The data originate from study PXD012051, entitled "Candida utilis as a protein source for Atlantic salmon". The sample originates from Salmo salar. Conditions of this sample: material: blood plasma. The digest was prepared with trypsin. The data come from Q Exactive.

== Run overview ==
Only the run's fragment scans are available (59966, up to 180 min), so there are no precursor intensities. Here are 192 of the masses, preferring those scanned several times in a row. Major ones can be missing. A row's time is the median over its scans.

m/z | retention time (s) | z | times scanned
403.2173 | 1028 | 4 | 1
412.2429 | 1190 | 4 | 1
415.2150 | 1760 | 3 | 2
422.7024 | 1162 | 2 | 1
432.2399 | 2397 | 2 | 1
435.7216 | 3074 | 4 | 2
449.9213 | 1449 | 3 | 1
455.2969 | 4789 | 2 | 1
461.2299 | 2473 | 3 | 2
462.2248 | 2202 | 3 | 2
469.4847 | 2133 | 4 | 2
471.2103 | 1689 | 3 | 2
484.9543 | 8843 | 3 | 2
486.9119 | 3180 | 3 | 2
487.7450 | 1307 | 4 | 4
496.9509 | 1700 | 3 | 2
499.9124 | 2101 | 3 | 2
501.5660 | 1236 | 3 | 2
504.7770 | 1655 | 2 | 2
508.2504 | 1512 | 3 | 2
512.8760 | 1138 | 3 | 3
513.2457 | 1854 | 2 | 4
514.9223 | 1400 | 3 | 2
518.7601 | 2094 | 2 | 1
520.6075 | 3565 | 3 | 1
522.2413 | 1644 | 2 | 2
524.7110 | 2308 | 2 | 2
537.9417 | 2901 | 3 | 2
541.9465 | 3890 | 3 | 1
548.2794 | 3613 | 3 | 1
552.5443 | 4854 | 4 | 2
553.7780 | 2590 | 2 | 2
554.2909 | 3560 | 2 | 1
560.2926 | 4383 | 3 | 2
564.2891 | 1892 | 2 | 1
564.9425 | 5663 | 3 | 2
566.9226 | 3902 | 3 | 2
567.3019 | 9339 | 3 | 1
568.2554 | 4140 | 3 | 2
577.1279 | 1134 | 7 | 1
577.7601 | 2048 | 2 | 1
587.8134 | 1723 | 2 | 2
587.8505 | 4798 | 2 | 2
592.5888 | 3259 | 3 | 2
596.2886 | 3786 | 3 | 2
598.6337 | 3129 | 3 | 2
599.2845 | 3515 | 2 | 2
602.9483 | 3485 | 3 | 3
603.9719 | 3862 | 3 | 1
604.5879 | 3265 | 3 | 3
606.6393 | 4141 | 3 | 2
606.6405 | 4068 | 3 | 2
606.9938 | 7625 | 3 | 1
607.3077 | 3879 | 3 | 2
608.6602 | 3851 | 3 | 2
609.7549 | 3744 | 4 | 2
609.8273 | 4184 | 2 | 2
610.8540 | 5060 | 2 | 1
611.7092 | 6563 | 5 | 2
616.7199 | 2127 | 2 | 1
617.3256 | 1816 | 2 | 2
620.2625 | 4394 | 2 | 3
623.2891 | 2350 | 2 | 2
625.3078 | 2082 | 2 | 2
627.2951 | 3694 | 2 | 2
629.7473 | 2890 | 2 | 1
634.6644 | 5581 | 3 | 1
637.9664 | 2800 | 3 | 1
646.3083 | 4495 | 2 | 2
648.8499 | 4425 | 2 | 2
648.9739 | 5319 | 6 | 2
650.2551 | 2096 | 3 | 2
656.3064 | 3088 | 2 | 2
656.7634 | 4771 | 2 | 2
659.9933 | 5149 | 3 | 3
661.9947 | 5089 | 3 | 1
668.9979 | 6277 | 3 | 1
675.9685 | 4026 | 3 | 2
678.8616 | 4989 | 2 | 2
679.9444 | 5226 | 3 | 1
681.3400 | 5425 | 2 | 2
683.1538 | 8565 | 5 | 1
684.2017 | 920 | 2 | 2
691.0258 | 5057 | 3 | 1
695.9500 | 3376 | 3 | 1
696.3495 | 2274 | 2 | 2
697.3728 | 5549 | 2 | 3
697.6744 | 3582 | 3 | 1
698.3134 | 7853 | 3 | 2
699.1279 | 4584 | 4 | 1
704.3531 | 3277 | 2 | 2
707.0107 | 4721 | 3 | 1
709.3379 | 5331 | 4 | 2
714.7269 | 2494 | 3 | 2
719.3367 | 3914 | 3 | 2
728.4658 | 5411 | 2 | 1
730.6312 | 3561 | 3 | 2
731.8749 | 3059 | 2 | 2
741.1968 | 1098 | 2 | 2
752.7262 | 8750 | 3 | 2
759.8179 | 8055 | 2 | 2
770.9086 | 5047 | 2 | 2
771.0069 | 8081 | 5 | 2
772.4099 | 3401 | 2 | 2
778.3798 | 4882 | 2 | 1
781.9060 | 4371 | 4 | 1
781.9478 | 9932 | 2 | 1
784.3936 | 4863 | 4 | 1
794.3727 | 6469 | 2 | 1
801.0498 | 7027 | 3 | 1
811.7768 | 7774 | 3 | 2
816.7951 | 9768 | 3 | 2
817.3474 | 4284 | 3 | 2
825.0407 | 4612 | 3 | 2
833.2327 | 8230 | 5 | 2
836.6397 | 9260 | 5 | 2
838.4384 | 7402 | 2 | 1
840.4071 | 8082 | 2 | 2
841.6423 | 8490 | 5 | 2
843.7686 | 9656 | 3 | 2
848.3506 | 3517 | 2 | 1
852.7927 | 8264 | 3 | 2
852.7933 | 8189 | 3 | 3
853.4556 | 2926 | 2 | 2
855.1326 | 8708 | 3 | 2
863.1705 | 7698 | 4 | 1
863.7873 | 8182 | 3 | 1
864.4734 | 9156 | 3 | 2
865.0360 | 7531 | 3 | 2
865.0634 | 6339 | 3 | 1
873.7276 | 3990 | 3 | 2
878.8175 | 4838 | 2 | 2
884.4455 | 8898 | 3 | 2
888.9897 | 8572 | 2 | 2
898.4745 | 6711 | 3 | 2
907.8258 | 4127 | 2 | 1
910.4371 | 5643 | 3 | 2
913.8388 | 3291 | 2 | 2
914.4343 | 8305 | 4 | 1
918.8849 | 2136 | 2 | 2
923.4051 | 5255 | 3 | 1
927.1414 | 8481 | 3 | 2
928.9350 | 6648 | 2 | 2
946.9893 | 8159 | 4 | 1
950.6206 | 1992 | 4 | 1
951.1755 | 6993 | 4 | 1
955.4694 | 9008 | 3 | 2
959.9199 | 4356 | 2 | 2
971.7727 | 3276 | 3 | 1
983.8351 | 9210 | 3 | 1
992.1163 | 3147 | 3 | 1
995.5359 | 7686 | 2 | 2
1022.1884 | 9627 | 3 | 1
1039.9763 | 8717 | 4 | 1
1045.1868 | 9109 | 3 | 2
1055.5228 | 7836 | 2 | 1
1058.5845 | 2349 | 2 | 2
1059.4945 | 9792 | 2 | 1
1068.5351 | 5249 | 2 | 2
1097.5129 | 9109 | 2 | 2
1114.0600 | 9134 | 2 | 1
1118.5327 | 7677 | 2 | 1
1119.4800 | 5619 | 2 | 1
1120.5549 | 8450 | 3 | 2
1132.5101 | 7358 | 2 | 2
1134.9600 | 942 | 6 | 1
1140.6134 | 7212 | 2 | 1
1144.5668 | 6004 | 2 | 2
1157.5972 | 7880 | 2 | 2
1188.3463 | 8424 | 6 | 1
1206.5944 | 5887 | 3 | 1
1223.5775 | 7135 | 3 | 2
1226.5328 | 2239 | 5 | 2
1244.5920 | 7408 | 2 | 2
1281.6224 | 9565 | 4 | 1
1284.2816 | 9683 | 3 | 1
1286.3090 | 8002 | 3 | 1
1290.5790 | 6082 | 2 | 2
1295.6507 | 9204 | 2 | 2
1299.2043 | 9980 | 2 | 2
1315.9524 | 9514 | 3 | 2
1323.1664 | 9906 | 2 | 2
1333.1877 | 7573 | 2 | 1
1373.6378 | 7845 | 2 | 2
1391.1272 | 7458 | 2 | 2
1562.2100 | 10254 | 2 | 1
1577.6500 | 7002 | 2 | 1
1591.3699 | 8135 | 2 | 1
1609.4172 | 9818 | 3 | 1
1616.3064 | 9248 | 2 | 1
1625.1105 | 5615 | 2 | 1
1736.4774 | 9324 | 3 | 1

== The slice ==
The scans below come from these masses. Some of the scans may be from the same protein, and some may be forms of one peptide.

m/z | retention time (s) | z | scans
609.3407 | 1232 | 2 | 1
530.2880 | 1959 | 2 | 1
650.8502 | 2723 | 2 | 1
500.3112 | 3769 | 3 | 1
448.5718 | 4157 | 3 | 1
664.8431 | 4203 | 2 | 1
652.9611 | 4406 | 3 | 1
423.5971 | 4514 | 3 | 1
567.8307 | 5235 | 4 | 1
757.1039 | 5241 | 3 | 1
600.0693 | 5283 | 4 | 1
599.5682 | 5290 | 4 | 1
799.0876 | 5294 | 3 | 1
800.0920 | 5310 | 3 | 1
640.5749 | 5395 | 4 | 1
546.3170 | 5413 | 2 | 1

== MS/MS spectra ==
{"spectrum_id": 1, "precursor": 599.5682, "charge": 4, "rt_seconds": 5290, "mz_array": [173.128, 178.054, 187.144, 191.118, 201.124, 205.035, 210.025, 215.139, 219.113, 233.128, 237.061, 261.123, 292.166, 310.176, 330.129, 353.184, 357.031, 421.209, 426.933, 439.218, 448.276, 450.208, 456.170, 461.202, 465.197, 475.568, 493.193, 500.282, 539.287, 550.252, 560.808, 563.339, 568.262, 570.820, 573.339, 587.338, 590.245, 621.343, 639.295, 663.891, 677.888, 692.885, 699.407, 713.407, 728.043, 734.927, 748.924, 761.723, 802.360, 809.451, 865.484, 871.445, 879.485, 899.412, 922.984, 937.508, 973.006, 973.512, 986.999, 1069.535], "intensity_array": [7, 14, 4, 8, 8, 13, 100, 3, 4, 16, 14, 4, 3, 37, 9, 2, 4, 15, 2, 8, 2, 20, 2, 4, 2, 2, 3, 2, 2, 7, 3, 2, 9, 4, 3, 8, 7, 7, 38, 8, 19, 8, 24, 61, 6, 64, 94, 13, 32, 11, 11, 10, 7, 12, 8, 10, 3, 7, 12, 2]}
Interpreted peaks:
m/z 310.176: y2
m/z 439.218: y3
m/z 568.262: y4
m/z 639.295: y5
m/z 802.360: y6
m/z 899.412: y7
m/z 450.208: y7++
m/z 215.139: b2
m/z 500.282: b4
m/z 871.445: b7
m/z 570.820: b9++
m/z 621.343: b10++
m/z 677.888: b11++
m/z 713.407: b12++
m/z 748.924: b13++
m/z 292.166: y2-H2O
m/z 421.209: y3-H2O
m/z 550.252: y4-H2O
m/z 187.144: a2
m/z 233.128: PY-CO internal
m/z 261.123: PY internal
m/z 330.129: AEE internal
m/z 461.202: PYAE internal
m/z 493.193: YAEE internal
m/z 590.245: PYAEE internal
Sequence: LTERLEELRTLAAPYAEEYK (near certain)
Source protein: Apolipoprotein A-I isoform X1 (LOC100136573, A0A1S3NQ06)

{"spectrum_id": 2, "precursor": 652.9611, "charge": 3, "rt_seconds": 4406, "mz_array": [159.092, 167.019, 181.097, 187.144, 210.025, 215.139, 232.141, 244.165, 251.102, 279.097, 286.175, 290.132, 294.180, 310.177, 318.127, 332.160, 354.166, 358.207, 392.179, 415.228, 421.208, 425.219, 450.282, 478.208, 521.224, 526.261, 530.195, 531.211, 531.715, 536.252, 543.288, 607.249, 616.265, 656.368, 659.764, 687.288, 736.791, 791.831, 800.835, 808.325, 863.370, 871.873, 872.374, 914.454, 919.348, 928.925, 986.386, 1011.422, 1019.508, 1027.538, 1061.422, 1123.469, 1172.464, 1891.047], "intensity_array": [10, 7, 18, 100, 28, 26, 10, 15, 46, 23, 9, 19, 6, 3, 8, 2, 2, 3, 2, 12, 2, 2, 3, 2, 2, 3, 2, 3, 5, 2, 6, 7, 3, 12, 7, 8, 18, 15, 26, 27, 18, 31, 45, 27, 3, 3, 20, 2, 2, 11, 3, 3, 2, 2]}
Interpreted peaks:
m/z 294.180: y2
m/z 425.219: y3
m/z 1011.422: y7
m/z 800.835: y12++
m/z 871.873: y14++
m/z 215.139: b2
m/z 286.175: b3
m/z 536.252: y4-NH3
m/z 791.831: y12-H2O++
m/z 187.144: a2
m/z 332.160: APY internal
m/z 421.208: EYK internal
m/z 872.374: y14++ M+1
Sequence: TLAAPYAEEYKEQMFK with a calcium ion in place of two protons (+37.947 Da); the site is not settled (toss-up)
Source protein: Apolipoprotein A-I isoform X1 (LOC100136573, A0A1S3NQ06), if the peptide is right

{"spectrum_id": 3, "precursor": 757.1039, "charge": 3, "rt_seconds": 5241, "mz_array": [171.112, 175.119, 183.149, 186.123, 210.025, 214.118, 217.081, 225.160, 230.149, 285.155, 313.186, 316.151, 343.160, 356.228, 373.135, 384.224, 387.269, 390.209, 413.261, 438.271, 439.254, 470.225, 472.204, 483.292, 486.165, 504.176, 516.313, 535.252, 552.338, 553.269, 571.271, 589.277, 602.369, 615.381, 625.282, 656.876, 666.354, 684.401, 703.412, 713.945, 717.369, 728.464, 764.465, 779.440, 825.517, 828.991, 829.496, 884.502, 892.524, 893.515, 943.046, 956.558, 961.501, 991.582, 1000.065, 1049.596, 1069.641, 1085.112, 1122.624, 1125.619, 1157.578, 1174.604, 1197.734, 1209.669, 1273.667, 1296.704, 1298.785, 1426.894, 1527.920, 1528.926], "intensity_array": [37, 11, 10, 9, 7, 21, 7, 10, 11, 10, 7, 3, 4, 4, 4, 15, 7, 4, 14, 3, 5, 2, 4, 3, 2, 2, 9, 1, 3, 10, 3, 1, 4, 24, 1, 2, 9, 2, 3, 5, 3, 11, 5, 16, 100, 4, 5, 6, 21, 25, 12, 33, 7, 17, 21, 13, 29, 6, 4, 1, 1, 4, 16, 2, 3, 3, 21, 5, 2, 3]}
Interpreted peaks:
m/z 175.119: y1
m/z 387.269: y3
m/z 516.313: y4
m/z 615.381: y5
m/z 728.464: y6
m/z 825.517: y7
m/z 413.261: y7++
m/z 956.558: y8
m/z 1069.641: y9
m/z 1197.734: y10
m/z 1298.785: y11
m/z 713.945: y12++
m/z 1527.920: y13
m/z 764.465: y13++
m/z 828.991: y14++
m/z 893.515: y15++
m/z 943.046: y16++
m/z 1000.065: y17++
m/z 1049.596: y18++
m/z 1085.112: y19++
m/z 171.112: b2
m/z 384.224: b4
m/z 483.292: b5
m/z 656.876: b12++
m/z 884.502: y15-H2O++
m/z 356.228: a4
m/z 186.123: VN-CO internal
m/z 214.118: VN internal
m/z 230.149: TK internal
m/z 285.155: AVN internal
m/z 313.186: VNV internal
m/z 343.160: NVE internal
m/z 439.254: PIVE internal
m/z 472.204: NVEE internal
m/z 552.338: PIVEI internal
m/z 829.496: y14++ M+1
m/z 1528.926: y13 M+1
Sequence: VAVNVEETKTKLMPIVEIVR via the M+1 peak (near certain)
Source protein: Apolipoprotein A-I isoform X1 (LOC100136573, A0A1S3NQ06)

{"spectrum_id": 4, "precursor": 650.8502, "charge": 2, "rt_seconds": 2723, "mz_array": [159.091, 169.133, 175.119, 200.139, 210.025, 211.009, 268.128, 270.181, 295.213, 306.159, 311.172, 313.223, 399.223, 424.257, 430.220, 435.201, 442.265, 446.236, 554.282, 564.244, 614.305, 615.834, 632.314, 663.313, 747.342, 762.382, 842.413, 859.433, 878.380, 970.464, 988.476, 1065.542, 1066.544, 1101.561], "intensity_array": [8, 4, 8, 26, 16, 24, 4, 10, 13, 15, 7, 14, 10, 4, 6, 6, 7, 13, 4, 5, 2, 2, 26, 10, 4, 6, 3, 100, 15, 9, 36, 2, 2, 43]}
Interpreted peaks:
m/z 175.119: y1
m/z 306.159: y2
m/z 435.201: y3
m/z 564.244: y4
m/z 663.313: y5
m/z 762.382: y6
m/z 859.433: y7
m/z 430.220: y7++
m/z 988.476: y8
m/z 1101.561: y9
m/z 200.139: b2
m/z 313.223: b3
m/z 442.265: b4
m/z 842.413: y7-NH3
m/z 970.464: y8-H2O
m/z 295.213: b3-H2O
m/z 424.257: b4-H2O
m/z 554.282: PVVEE internal
Sequence: AKIEPVVEEMR (near certain)
Source protein: Apolipoprotein A-I isoform X1 (LOC100136573, A0A1S3NQ06)

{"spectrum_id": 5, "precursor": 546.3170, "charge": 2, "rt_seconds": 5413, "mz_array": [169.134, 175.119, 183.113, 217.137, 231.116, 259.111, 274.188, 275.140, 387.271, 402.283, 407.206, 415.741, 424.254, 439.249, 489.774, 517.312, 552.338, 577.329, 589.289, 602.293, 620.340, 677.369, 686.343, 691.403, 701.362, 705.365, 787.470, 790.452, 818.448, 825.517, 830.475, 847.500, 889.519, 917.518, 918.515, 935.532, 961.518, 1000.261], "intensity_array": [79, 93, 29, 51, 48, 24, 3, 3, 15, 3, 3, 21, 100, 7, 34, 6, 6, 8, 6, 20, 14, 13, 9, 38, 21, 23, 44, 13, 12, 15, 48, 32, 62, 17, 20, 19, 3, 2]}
Interpreted peaks:
m/z 175.119: y1
m/z 274.188: y2
m/z 387.271: y3
m/z 847.500: y7
m/z 424.254: y7++
m/z 489.774: y8++
m/z 705.365: b6
m/z 818.448: b7
m/z 917.518: b8
m/z 620.340: y5-NH3
m/z 830.475: y7-NH3
m/z 415.741: y7-NH3++
m/z 961.518: y8-NH3
m/z 217.137: a2
m/z 677.369: a6
m/z 790.452: a7
m/z 889.519: a8
m/z 918.515: b8 M+1
Sequence: LMPIVEIVR + a sodium ion in place of a proton (+21.982 Da) (site open) (very likely)
Source protein: Apolipoprotein A-I isoform X1 (LOC100136573, A0A1S3NQ06)

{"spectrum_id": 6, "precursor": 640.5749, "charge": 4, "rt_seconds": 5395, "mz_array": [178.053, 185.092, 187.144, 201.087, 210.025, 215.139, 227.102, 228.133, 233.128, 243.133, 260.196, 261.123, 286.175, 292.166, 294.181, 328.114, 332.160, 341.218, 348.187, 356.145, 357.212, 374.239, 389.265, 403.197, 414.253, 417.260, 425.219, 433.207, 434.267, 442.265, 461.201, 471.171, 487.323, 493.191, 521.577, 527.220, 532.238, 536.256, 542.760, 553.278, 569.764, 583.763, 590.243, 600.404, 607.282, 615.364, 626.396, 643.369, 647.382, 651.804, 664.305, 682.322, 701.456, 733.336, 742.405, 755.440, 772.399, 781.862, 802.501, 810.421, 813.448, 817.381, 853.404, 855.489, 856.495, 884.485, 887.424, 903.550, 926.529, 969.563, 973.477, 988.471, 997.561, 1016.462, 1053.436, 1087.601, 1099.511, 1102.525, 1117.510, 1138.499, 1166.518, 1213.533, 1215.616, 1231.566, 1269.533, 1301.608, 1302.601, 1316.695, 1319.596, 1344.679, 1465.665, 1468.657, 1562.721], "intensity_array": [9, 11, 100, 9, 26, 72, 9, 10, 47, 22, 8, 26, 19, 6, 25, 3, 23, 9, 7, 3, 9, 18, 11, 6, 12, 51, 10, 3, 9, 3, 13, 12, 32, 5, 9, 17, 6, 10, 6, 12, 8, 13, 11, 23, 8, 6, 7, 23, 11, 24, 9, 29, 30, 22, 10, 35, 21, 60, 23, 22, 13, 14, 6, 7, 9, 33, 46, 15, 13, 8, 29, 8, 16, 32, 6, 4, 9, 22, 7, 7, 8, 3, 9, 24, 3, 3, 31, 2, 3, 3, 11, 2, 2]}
Interpreted peaks:
m/z 294.181: y2
m/z 425.219: y3
m/z 553.278: y4
m/z 682.322: y5
m/z 810.421: y6
m/z 973.477: y7
m/z 1102.525: y8
m/z 1231.566: y9
m/z 1302.601: y10
m/z 651.804: y10++
m/z 1465.665: y11
m/z 733.336: y11++
m/z 1562.721: y12
m/z 781.862: y12++
m/z 521.577: y12+++
m/z 817.381: y13++
m/z 243.133: b2
m/z 742.405: b6
m/z 855.489: b7
m/z 926.529: b8
m/z 997.561: b9
m/z 536.256: y4-NH3
m/z 664.305: y5-H2O
m/z 542.760: y8-H2O++
m/z 607.282: y9-H2O++
m/z 215.139: a2
m/z 286.175: TLA internal
m/z 332.160: APY internal
m/z 357.212: TLAA internal
m/z 403.197: AAPY internal
m/z 461.201: PYAE internal
m/z 493.191: YAEE internal
m/z 590.243: PYAEE internal
Sequence: LEELRTLAAPYAEEYKEQMFK (near certain)
Source protein: Apolipoprotein A-I isoform X1 (LOC100136573, A0A1S3NQ06)

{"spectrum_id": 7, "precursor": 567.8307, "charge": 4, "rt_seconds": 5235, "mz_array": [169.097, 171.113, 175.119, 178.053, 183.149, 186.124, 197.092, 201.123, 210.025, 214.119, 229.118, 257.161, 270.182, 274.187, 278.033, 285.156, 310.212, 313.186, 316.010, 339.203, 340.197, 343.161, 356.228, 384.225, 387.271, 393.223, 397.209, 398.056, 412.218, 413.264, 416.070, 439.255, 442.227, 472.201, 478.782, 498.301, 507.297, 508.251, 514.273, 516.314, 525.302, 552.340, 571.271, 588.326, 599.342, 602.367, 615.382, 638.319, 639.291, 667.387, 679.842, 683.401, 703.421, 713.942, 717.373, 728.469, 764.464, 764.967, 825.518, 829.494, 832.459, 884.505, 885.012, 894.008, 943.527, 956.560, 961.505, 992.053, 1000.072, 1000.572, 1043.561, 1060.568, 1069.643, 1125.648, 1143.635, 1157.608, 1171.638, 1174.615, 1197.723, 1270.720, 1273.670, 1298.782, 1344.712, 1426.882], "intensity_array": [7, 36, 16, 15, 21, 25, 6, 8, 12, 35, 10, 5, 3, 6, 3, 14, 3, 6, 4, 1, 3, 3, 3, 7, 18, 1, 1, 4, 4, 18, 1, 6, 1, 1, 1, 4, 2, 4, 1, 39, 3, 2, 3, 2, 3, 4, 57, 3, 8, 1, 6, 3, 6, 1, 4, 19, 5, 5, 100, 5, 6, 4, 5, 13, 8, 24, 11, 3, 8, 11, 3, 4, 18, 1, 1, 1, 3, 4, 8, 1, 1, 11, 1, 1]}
Compared with scan 5, the neutral mass is about 1176.67 Da heavier. The peaks in common include scan 5's y1, y2 and y3.
Interpreted peaks:
m/z 175.119: y1
m/z 274.187: y2
m/z 387.271: y3
m/z 516.314: y4
m/z 615.382: y5
m/z 728.469: y6
m/z 825.518: y7
m/z 413.264: y7++
m/z 956.560: y8
m/z 478.782: y8++
m/z 1069.643: y9
m/z 1298.782: y11
m/z 1426.882: y12
m/z 713.942: y12++
m/z 764.464: y13++
m/z 1000.072: y17++
m/z 525.302: y18++++
m/z 171.113: b2
m/z 270.182: b3
m/z 384.225: b4
m/z 257.161: y2-NH3
m/z 498.301: y4-H2O
m/z 356.228: y6-NH3++
m/z 884.505: y15-H2O++
m/z 186.124: VN-CO internal
m/z 201.123: VE-CO internal
m/z 214.119: VN internal
m/z 229.118: VE internal
m/z 285.156: AVN internal
m/z 310.212: PIV internal
m/z 313.186: VNV internal
m/z 343.161: NVE internal
m/z 439.255: PIVE internal
m/z 442.227: VNVE internal
m/z 472.201: NVEE internal
m/z 552.340: PIVEI internal
m/z 764.967: y13++ M+1
m/z 885.012: y15-H2O++ M+1
m/z 1000.572: y17++ M+1
Sequence: VAVNVEETKTKLMPIVEIVR (near certain)
Source protein: Apolipoprotein A-I isoform X1 (LOC100136573, A0A1S3NQ06)

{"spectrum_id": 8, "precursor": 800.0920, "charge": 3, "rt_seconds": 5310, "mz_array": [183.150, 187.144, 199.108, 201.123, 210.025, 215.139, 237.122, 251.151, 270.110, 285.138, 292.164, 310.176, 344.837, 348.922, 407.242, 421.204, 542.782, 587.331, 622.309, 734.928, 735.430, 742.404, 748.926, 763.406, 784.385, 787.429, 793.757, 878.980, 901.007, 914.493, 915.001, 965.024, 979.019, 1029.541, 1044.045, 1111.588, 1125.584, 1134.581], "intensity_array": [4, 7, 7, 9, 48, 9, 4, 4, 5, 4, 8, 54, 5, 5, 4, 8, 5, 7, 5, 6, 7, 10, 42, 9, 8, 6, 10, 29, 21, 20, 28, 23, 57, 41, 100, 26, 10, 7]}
Interpreted peaks:
m/z 310.176: y2
m/z 215.139: b2
m/z 742.404: b6
m/z 748.926: b13++
m/z 878.980: b15++
m/z 914.493: b16++
m/z 979.019: b17++
m/z 292.164: y2-H2O
m/z 421.204: y3-H2O
m/z 187.144: a2
m/z 915.001: b16++ M+1
Sequence: LTERLEELRTLAAPYAEEYK via the M+3 peak (very likely)
Source protein: Apolipoprotein A-I isoform X1 (LOC100136573, A0A1S3NQ06)

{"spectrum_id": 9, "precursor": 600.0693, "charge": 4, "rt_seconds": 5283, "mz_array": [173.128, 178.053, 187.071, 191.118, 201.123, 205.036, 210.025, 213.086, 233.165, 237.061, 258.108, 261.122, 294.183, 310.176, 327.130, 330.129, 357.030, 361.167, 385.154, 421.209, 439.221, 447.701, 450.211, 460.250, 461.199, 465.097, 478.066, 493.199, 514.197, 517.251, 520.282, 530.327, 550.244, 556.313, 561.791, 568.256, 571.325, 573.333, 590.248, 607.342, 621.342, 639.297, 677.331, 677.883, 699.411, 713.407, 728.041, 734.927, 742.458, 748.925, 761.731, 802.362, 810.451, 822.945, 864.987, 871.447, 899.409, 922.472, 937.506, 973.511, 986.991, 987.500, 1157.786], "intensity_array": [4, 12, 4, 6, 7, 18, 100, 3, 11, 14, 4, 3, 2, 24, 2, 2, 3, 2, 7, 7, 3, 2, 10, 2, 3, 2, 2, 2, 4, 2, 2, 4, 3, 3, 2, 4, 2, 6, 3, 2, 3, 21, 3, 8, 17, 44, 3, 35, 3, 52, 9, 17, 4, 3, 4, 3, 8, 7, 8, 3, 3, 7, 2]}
Interpreted peaks:
m/z 310.176: y2
m/z 439.221: y3
m/z 568.256: y4
m/z 639.297: y5
m/z 802.362: y6
m/z 899.409: y7
m/z 450.211: y7++
m/z 871.447: b7
m/z 621.342: b10++
m/z 677.883: b11++
m/z 713.407: b12++
m/z 748.925: b13++
m/z 421.209: y3-H2O
m/z 550.244: y4-H2O
m/z 330.129: AEE internal
m/z 461.199: PYAE internal
m/z 590.248: PYAEE internal
Sequence: LTERLEELRTLAAPYAEEYK via the M+2 peak (near certain)
Source protein: Apolipoprotein A-I isoform X1 (LOC100136573, A0A1S3NQ06)

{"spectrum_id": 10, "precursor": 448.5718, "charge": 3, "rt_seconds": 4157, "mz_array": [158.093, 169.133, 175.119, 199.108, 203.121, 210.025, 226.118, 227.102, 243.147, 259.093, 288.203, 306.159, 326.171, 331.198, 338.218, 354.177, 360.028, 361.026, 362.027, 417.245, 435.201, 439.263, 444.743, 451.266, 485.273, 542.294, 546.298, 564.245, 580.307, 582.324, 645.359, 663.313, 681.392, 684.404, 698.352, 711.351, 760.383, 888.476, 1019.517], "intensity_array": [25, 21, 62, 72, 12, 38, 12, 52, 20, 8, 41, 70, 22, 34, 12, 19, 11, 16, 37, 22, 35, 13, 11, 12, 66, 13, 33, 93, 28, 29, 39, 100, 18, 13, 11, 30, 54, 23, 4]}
Relative to scan 4, the neutral mass is about 43.01 Da heavier. The peaks in common include scan 4's y1, y2, y3, y4 and y5. Moved by the same mass: that scan's b2 to 243.147, b4 to 485.273.
Interpreted peaks:
m/z 175.119: y1
m/z 306.159: y2
m/z 435.201: y3
m/z 564.245: y4
m/z 663.313: y5
m/z 243.147: b2
m/z 485.273: b4
m/z 582.324: b5
m/z 681.392: b6
m/z 158.093: y1-NH3
m/z 226.118: b2-NH3
m/z 338.218: b3-H2O
m/z 199.108: EP-CO internal
m/z 227.102: EP internal
m/z 259.093: EE internal
m/z 326.171: EPV internal
Sequence: (+43.01)-AKIEPVVEEMR (very likely)
Source protein: Apolipoprotein A-I isoform X1 (LOC100136573, A0A1S3NQ06)

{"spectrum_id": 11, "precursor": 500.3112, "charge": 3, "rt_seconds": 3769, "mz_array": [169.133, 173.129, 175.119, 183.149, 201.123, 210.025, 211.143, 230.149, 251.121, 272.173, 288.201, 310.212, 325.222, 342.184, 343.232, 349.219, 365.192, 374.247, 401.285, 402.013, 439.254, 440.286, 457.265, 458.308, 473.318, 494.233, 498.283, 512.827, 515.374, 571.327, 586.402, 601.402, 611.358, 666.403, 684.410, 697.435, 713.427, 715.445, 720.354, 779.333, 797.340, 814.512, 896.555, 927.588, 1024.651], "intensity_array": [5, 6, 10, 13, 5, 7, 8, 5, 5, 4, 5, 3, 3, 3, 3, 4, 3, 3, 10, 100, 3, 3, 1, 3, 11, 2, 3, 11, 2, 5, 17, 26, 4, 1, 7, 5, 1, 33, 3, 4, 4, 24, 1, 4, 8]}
Interpreted peaks:
m/z 374.247: y3
m/z 473.318: y4
m/z 586.402: y5
m/z 715.445: y6
m/z 814.512: y7
m/z 927.588: y8
m/z 1024.651: y9
m/z 512.827: y9++
m/z 230.149: b2
m/z 343.232: b3
m/z 571.327: b5
m/z 684.410: b6
m/z 201.123: y2-NH3
m/z 697.435: y6-H2O
m/z 349.219: y6-H2O++
m/z 325.222: b3-H2O
m/z 666.403: b6-H2O
m/z 310.212: PIV internal
m/z 342.184: LMP internal
m/z 439.254: PIVE internal
Sequence: TKLMPIVEIVRAK via the M+1 peak (near certain)
Source protein: Apolipoprotein A-I isoform X1 (LOC100136573, A0A1S3NQ06)

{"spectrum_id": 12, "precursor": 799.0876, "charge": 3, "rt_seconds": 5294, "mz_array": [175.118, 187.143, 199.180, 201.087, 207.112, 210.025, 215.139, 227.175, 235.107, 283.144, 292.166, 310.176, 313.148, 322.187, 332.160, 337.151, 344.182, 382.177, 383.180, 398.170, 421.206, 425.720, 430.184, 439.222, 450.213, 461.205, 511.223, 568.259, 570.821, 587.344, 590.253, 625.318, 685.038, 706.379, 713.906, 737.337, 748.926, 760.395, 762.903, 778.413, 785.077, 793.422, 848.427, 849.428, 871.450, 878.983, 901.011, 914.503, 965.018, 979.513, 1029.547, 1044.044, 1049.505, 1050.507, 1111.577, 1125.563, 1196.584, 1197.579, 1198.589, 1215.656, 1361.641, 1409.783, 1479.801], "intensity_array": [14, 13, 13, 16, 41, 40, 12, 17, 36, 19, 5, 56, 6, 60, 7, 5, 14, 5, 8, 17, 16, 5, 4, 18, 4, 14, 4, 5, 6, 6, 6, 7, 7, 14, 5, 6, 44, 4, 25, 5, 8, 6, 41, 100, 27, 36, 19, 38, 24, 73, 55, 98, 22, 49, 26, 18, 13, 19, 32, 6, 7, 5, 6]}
Same neutral mass as scan 1, at another charge and at about the same time. The peaks in common include scan 1's b2, b7, b9++, b13++, y2, y3, y4 and y7++.
Interpreted peaks:
m/z 310.176: y2
m/z 439.222: y3
m/z 568.259: y4
m/z 450.213: y7++
m/z 762.903: y13++
m/z 215.139: b2
m/z 344.182: b3
m/z 871.450: b7
m/z 570.821: b9++
m/z 748.926: b13++
m/z 878.983: b15++
m/z 914.503: b16++
m/z 292.166: y2-H2O
m/z 421.206: y3-H2O
m/z 1479.801: b13-NH3
m/z 187.143: a2
m/z 332.160: APY internal
m/z 461.205: PYAE internal
Sequence: LTERLEELRTLAAPYAEEYK (very likely)
Source protein: Apolipoprotein A-I isoform X1 (LOC100136573, A0A1S3NQ06)

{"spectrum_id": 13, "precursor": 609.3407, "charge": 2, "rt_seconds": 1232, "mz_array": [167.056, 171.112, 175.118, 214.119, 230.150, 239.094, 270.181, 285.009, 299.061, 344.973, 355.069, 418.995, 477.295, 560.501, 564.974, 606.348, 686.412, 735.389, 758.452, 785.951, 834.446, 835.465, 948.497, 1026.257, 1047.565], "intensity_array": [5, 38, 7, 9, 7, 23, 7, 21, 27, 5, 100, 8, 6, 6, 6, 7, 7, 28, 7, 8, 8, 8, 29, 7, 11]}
Interpreted peaks:
m/z 477.295: y4
m/z 606.348: y5
m/z 735.389: y6
m/z 834.446: y7
m/z 948.497: y8
m/z 1047.565: y9
m/z 171.112: b2
m/z 270.181: b3
m/z 230.150: y2-H2O
Sequence: VAVNVEETKTK (near certain)
Source protein: Apolipoprotein A-I isoform X1 (LOC100136573, A0A1S3NQ06)

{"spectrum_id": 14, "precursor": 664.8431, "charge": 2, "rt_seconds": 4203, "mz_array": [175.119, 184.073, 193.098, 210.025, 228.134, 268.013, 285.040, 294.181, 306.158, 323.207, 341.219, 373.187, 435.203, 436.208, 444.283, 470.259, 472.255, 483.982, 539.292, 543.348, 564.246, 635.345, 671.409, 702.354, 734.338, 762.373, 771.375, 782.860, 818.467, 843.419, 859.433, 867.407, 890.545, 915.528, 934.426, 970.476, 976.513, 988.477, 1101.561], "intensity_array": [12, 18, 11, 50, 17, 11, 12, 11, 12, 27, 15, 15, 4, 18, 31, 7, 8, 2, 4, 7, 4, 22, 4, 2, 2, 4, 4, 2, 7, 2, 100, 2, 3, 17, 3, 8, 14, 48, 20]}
Against scan 4, the neutral mass is about 27.99 Da heavier. Recurring here: scan 4's y1, y2, y3, y4, y6, y7, y8 and y9. Shifted by that mass: scan 4's b4 to 470.259.
Interpreted peaks:
m/z 175.119: y1
m/z 306.158: y2
m/z 435.203: y3
m/z 564.246: y4
m/z 762.373: y6
m/z 859.433: y7
m/z 988.477: y8
m/z 1101.561: y9
m/z 228.134: b2
m/z 341.219: b3
m/z 470.259: b4
m/z 970.476: y8-H2O
m/z 323.207: b3-H2O
Sequence: (+27.99)-AKIEPVVEEMR (likely); else AK(+27.99)IEPVVEEMR (long shot)
Source protein: Apolipoprotein A-I isoform X1 (LOC100136573, A0A1S3NQ06)

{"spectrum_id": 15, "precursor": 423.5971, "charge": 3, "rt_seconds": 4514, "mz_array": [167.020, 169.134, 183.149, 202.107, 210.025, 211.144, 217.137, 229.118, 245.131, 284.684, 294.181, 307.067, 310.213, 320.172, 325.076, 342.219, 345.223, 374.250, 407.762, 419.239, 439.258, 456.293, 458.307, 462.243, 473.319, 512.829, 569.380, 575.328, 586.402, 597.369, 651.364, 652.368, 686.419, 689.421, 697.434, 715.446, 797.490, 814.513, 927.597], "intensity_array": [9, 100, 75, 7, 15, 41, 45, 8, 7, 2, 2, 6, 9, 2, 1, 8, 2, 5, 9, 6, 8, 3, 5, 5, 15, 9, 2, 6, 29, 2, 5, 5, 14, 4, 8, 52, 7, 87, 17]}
Interpreted peaks:
m/z 374.250: y3
m/z 473.319: y4
m/z 586.402: y5
m/z 715.446: y6
m/z 814.513: y7
m/z 407.762: y7++
m/z 927.597: y8
m/z 512.829: y9++
m/z 342.219: y9+++
m/z 245.131: b2
m/z 456.293: y4-NH3
m/z 569.380: y5-NH3
m/z 697.434: y6-H2O
m/z 797.490: y7-NH3
m/z 217.137: a2
m/z 183.149: PI-CO internal
m/z 211.144: PI internal
m/z 229.118: VE internal
m/z 310.213: PIV internal
m/z 439.258: PIVE internal
Sequence: LMPIVEIVRAK (near certain)
Source protein: Apolipoprotein A-I isoform X1 (LOC100136573, A0A1S3NQ06)

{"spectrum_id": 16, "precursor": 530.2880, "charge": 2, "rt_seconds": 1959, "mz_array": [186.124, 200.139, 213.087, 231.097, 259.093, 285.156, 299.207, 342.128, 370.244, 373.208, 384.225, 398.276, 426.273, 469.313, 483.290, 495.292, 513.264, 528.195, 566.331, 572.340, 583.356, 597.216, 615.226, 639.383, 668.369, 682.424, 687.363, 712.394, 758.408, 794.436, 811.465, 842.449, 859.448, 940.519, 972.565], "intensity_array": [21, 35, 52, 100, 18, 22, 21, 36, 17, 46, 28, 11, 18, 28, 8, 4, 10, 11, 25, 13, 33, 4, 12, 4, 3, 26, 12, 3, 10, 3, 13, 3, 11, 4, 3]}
Interpreted peaks:
m/z 200.139: b2
m/z 299.207: b3
m/z 370.244: b4
m/z 469.313: b5
m/z 583.356: b6
m/z 682.424: b7
m/z 811.465: b8
m/z 231.097: y2-H2O
m/z 566.331: b6-NH3
m/z 794.436: b8-NH3
m/z 259.093: EE internal
m/z 285.156: AVN internal
m/z 384.225: VAVN internal
m/z 398.276: KVAV internal
Sequence: AKVAVNVEET (near certain)
Source protein: Apolipoprotein A-I isoform X1 (LOC100136573, A0A1S3NQ06)

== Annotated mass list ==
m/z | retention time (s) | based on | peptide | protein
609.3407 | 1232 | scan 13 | VAVNVEETKTK | Apolipoprotein A-I isoform X1 (A0A1S3NQ06)
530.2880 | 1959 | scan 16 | AKVAVNVEET | Apolipoprotein A-I isoform X1 (A0A1S3NQ06)
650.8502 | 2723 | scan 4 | AKIEPVVEEMR | Apolipoprotein A-I isoform X1 (A0A1S3NQ06)
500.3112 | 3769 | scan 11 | TKLMPIVEIVRAK via the M+1 peak | Apolipoprotein A-I isoform X1 (A0A1S3NQ06)
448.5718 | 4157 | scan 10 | (+43.01)-AKIEPVVEEMR | Apolipoprotein A-I isoform X1 (A0A1S3NQ06)
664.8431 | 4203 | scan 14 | (+27.99)-AKIEPVVEEMR (site uncertain) | Apolipoprotein A-I isoform X1 (A0A1S3NQ06)
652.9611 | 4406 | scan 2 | TLAAPYAEEYKEQMFK + a calcium ion in place of two protons (+37.947 Da) (site open) (only a guess) | Apolipoprotein A-I isoform X1 (A0A1S3NQ06), if the peptide is right
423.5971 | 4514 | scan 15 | LMPIVEIVRAK | Apolipoprotein A-I isoform X1 (A0A1S3NQ06)
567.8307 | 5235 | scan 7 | VAVNVEETKTKLMPIVEIVR | Apolipoprotein A-I isoform X1 (A0A1S3NQ06)
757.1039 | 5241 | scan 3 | VAVNVEETKTKLMPIVEIVR via the M+1 peak | Apolipoprotein A-I isoform X1 (A0A1S3NQ06)
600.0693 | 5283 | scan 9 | LTERLEELRTLAAPYAEEYK via the M+2 peak | Apolipoprotein A-I isoform X1 (A0A1S3NQ06)
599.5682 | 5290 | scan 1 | LTERLEELRTLAAPYAEEYK | Apolipoprotein A-I isoform X1 (A0A1S3NQ06)
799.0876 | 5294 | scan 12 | LTERLEELRTLAAPYAEEYK | Apolipoprotein A-I isoform X1 (A0A1S3NQ06)
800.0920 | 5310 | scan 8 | LTERLEELRTLAAPYAEEYK via the M+3 peak | Apolipoprotein A-I isoform X1 (A0A1S3NQ06)
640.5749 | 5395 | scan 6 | LEELRTLAAPYAEEYKEQMFK | Apolipoprotein A-I isoform X1 (A0A1S3NQ06)
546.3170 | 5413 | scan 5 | LMPIVEIVR plus a sodium ion in place of a proton (+21.982 Da), site not determined | Apolipoprotein A-I isoform X1 (A0A1S3NQ06)

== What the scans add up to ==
- Scans 1, 3, 4, 5, 6, 7, 8, 9, 10, 11, 12, 13, 14, 15 and 16: 9 peptides of Apolipoprotein A-I isoform X1 (LOC100136573, A0A1S3NQ06). These scans cover residues 159-218 of its 262 residues. Scan 2 may belong here too.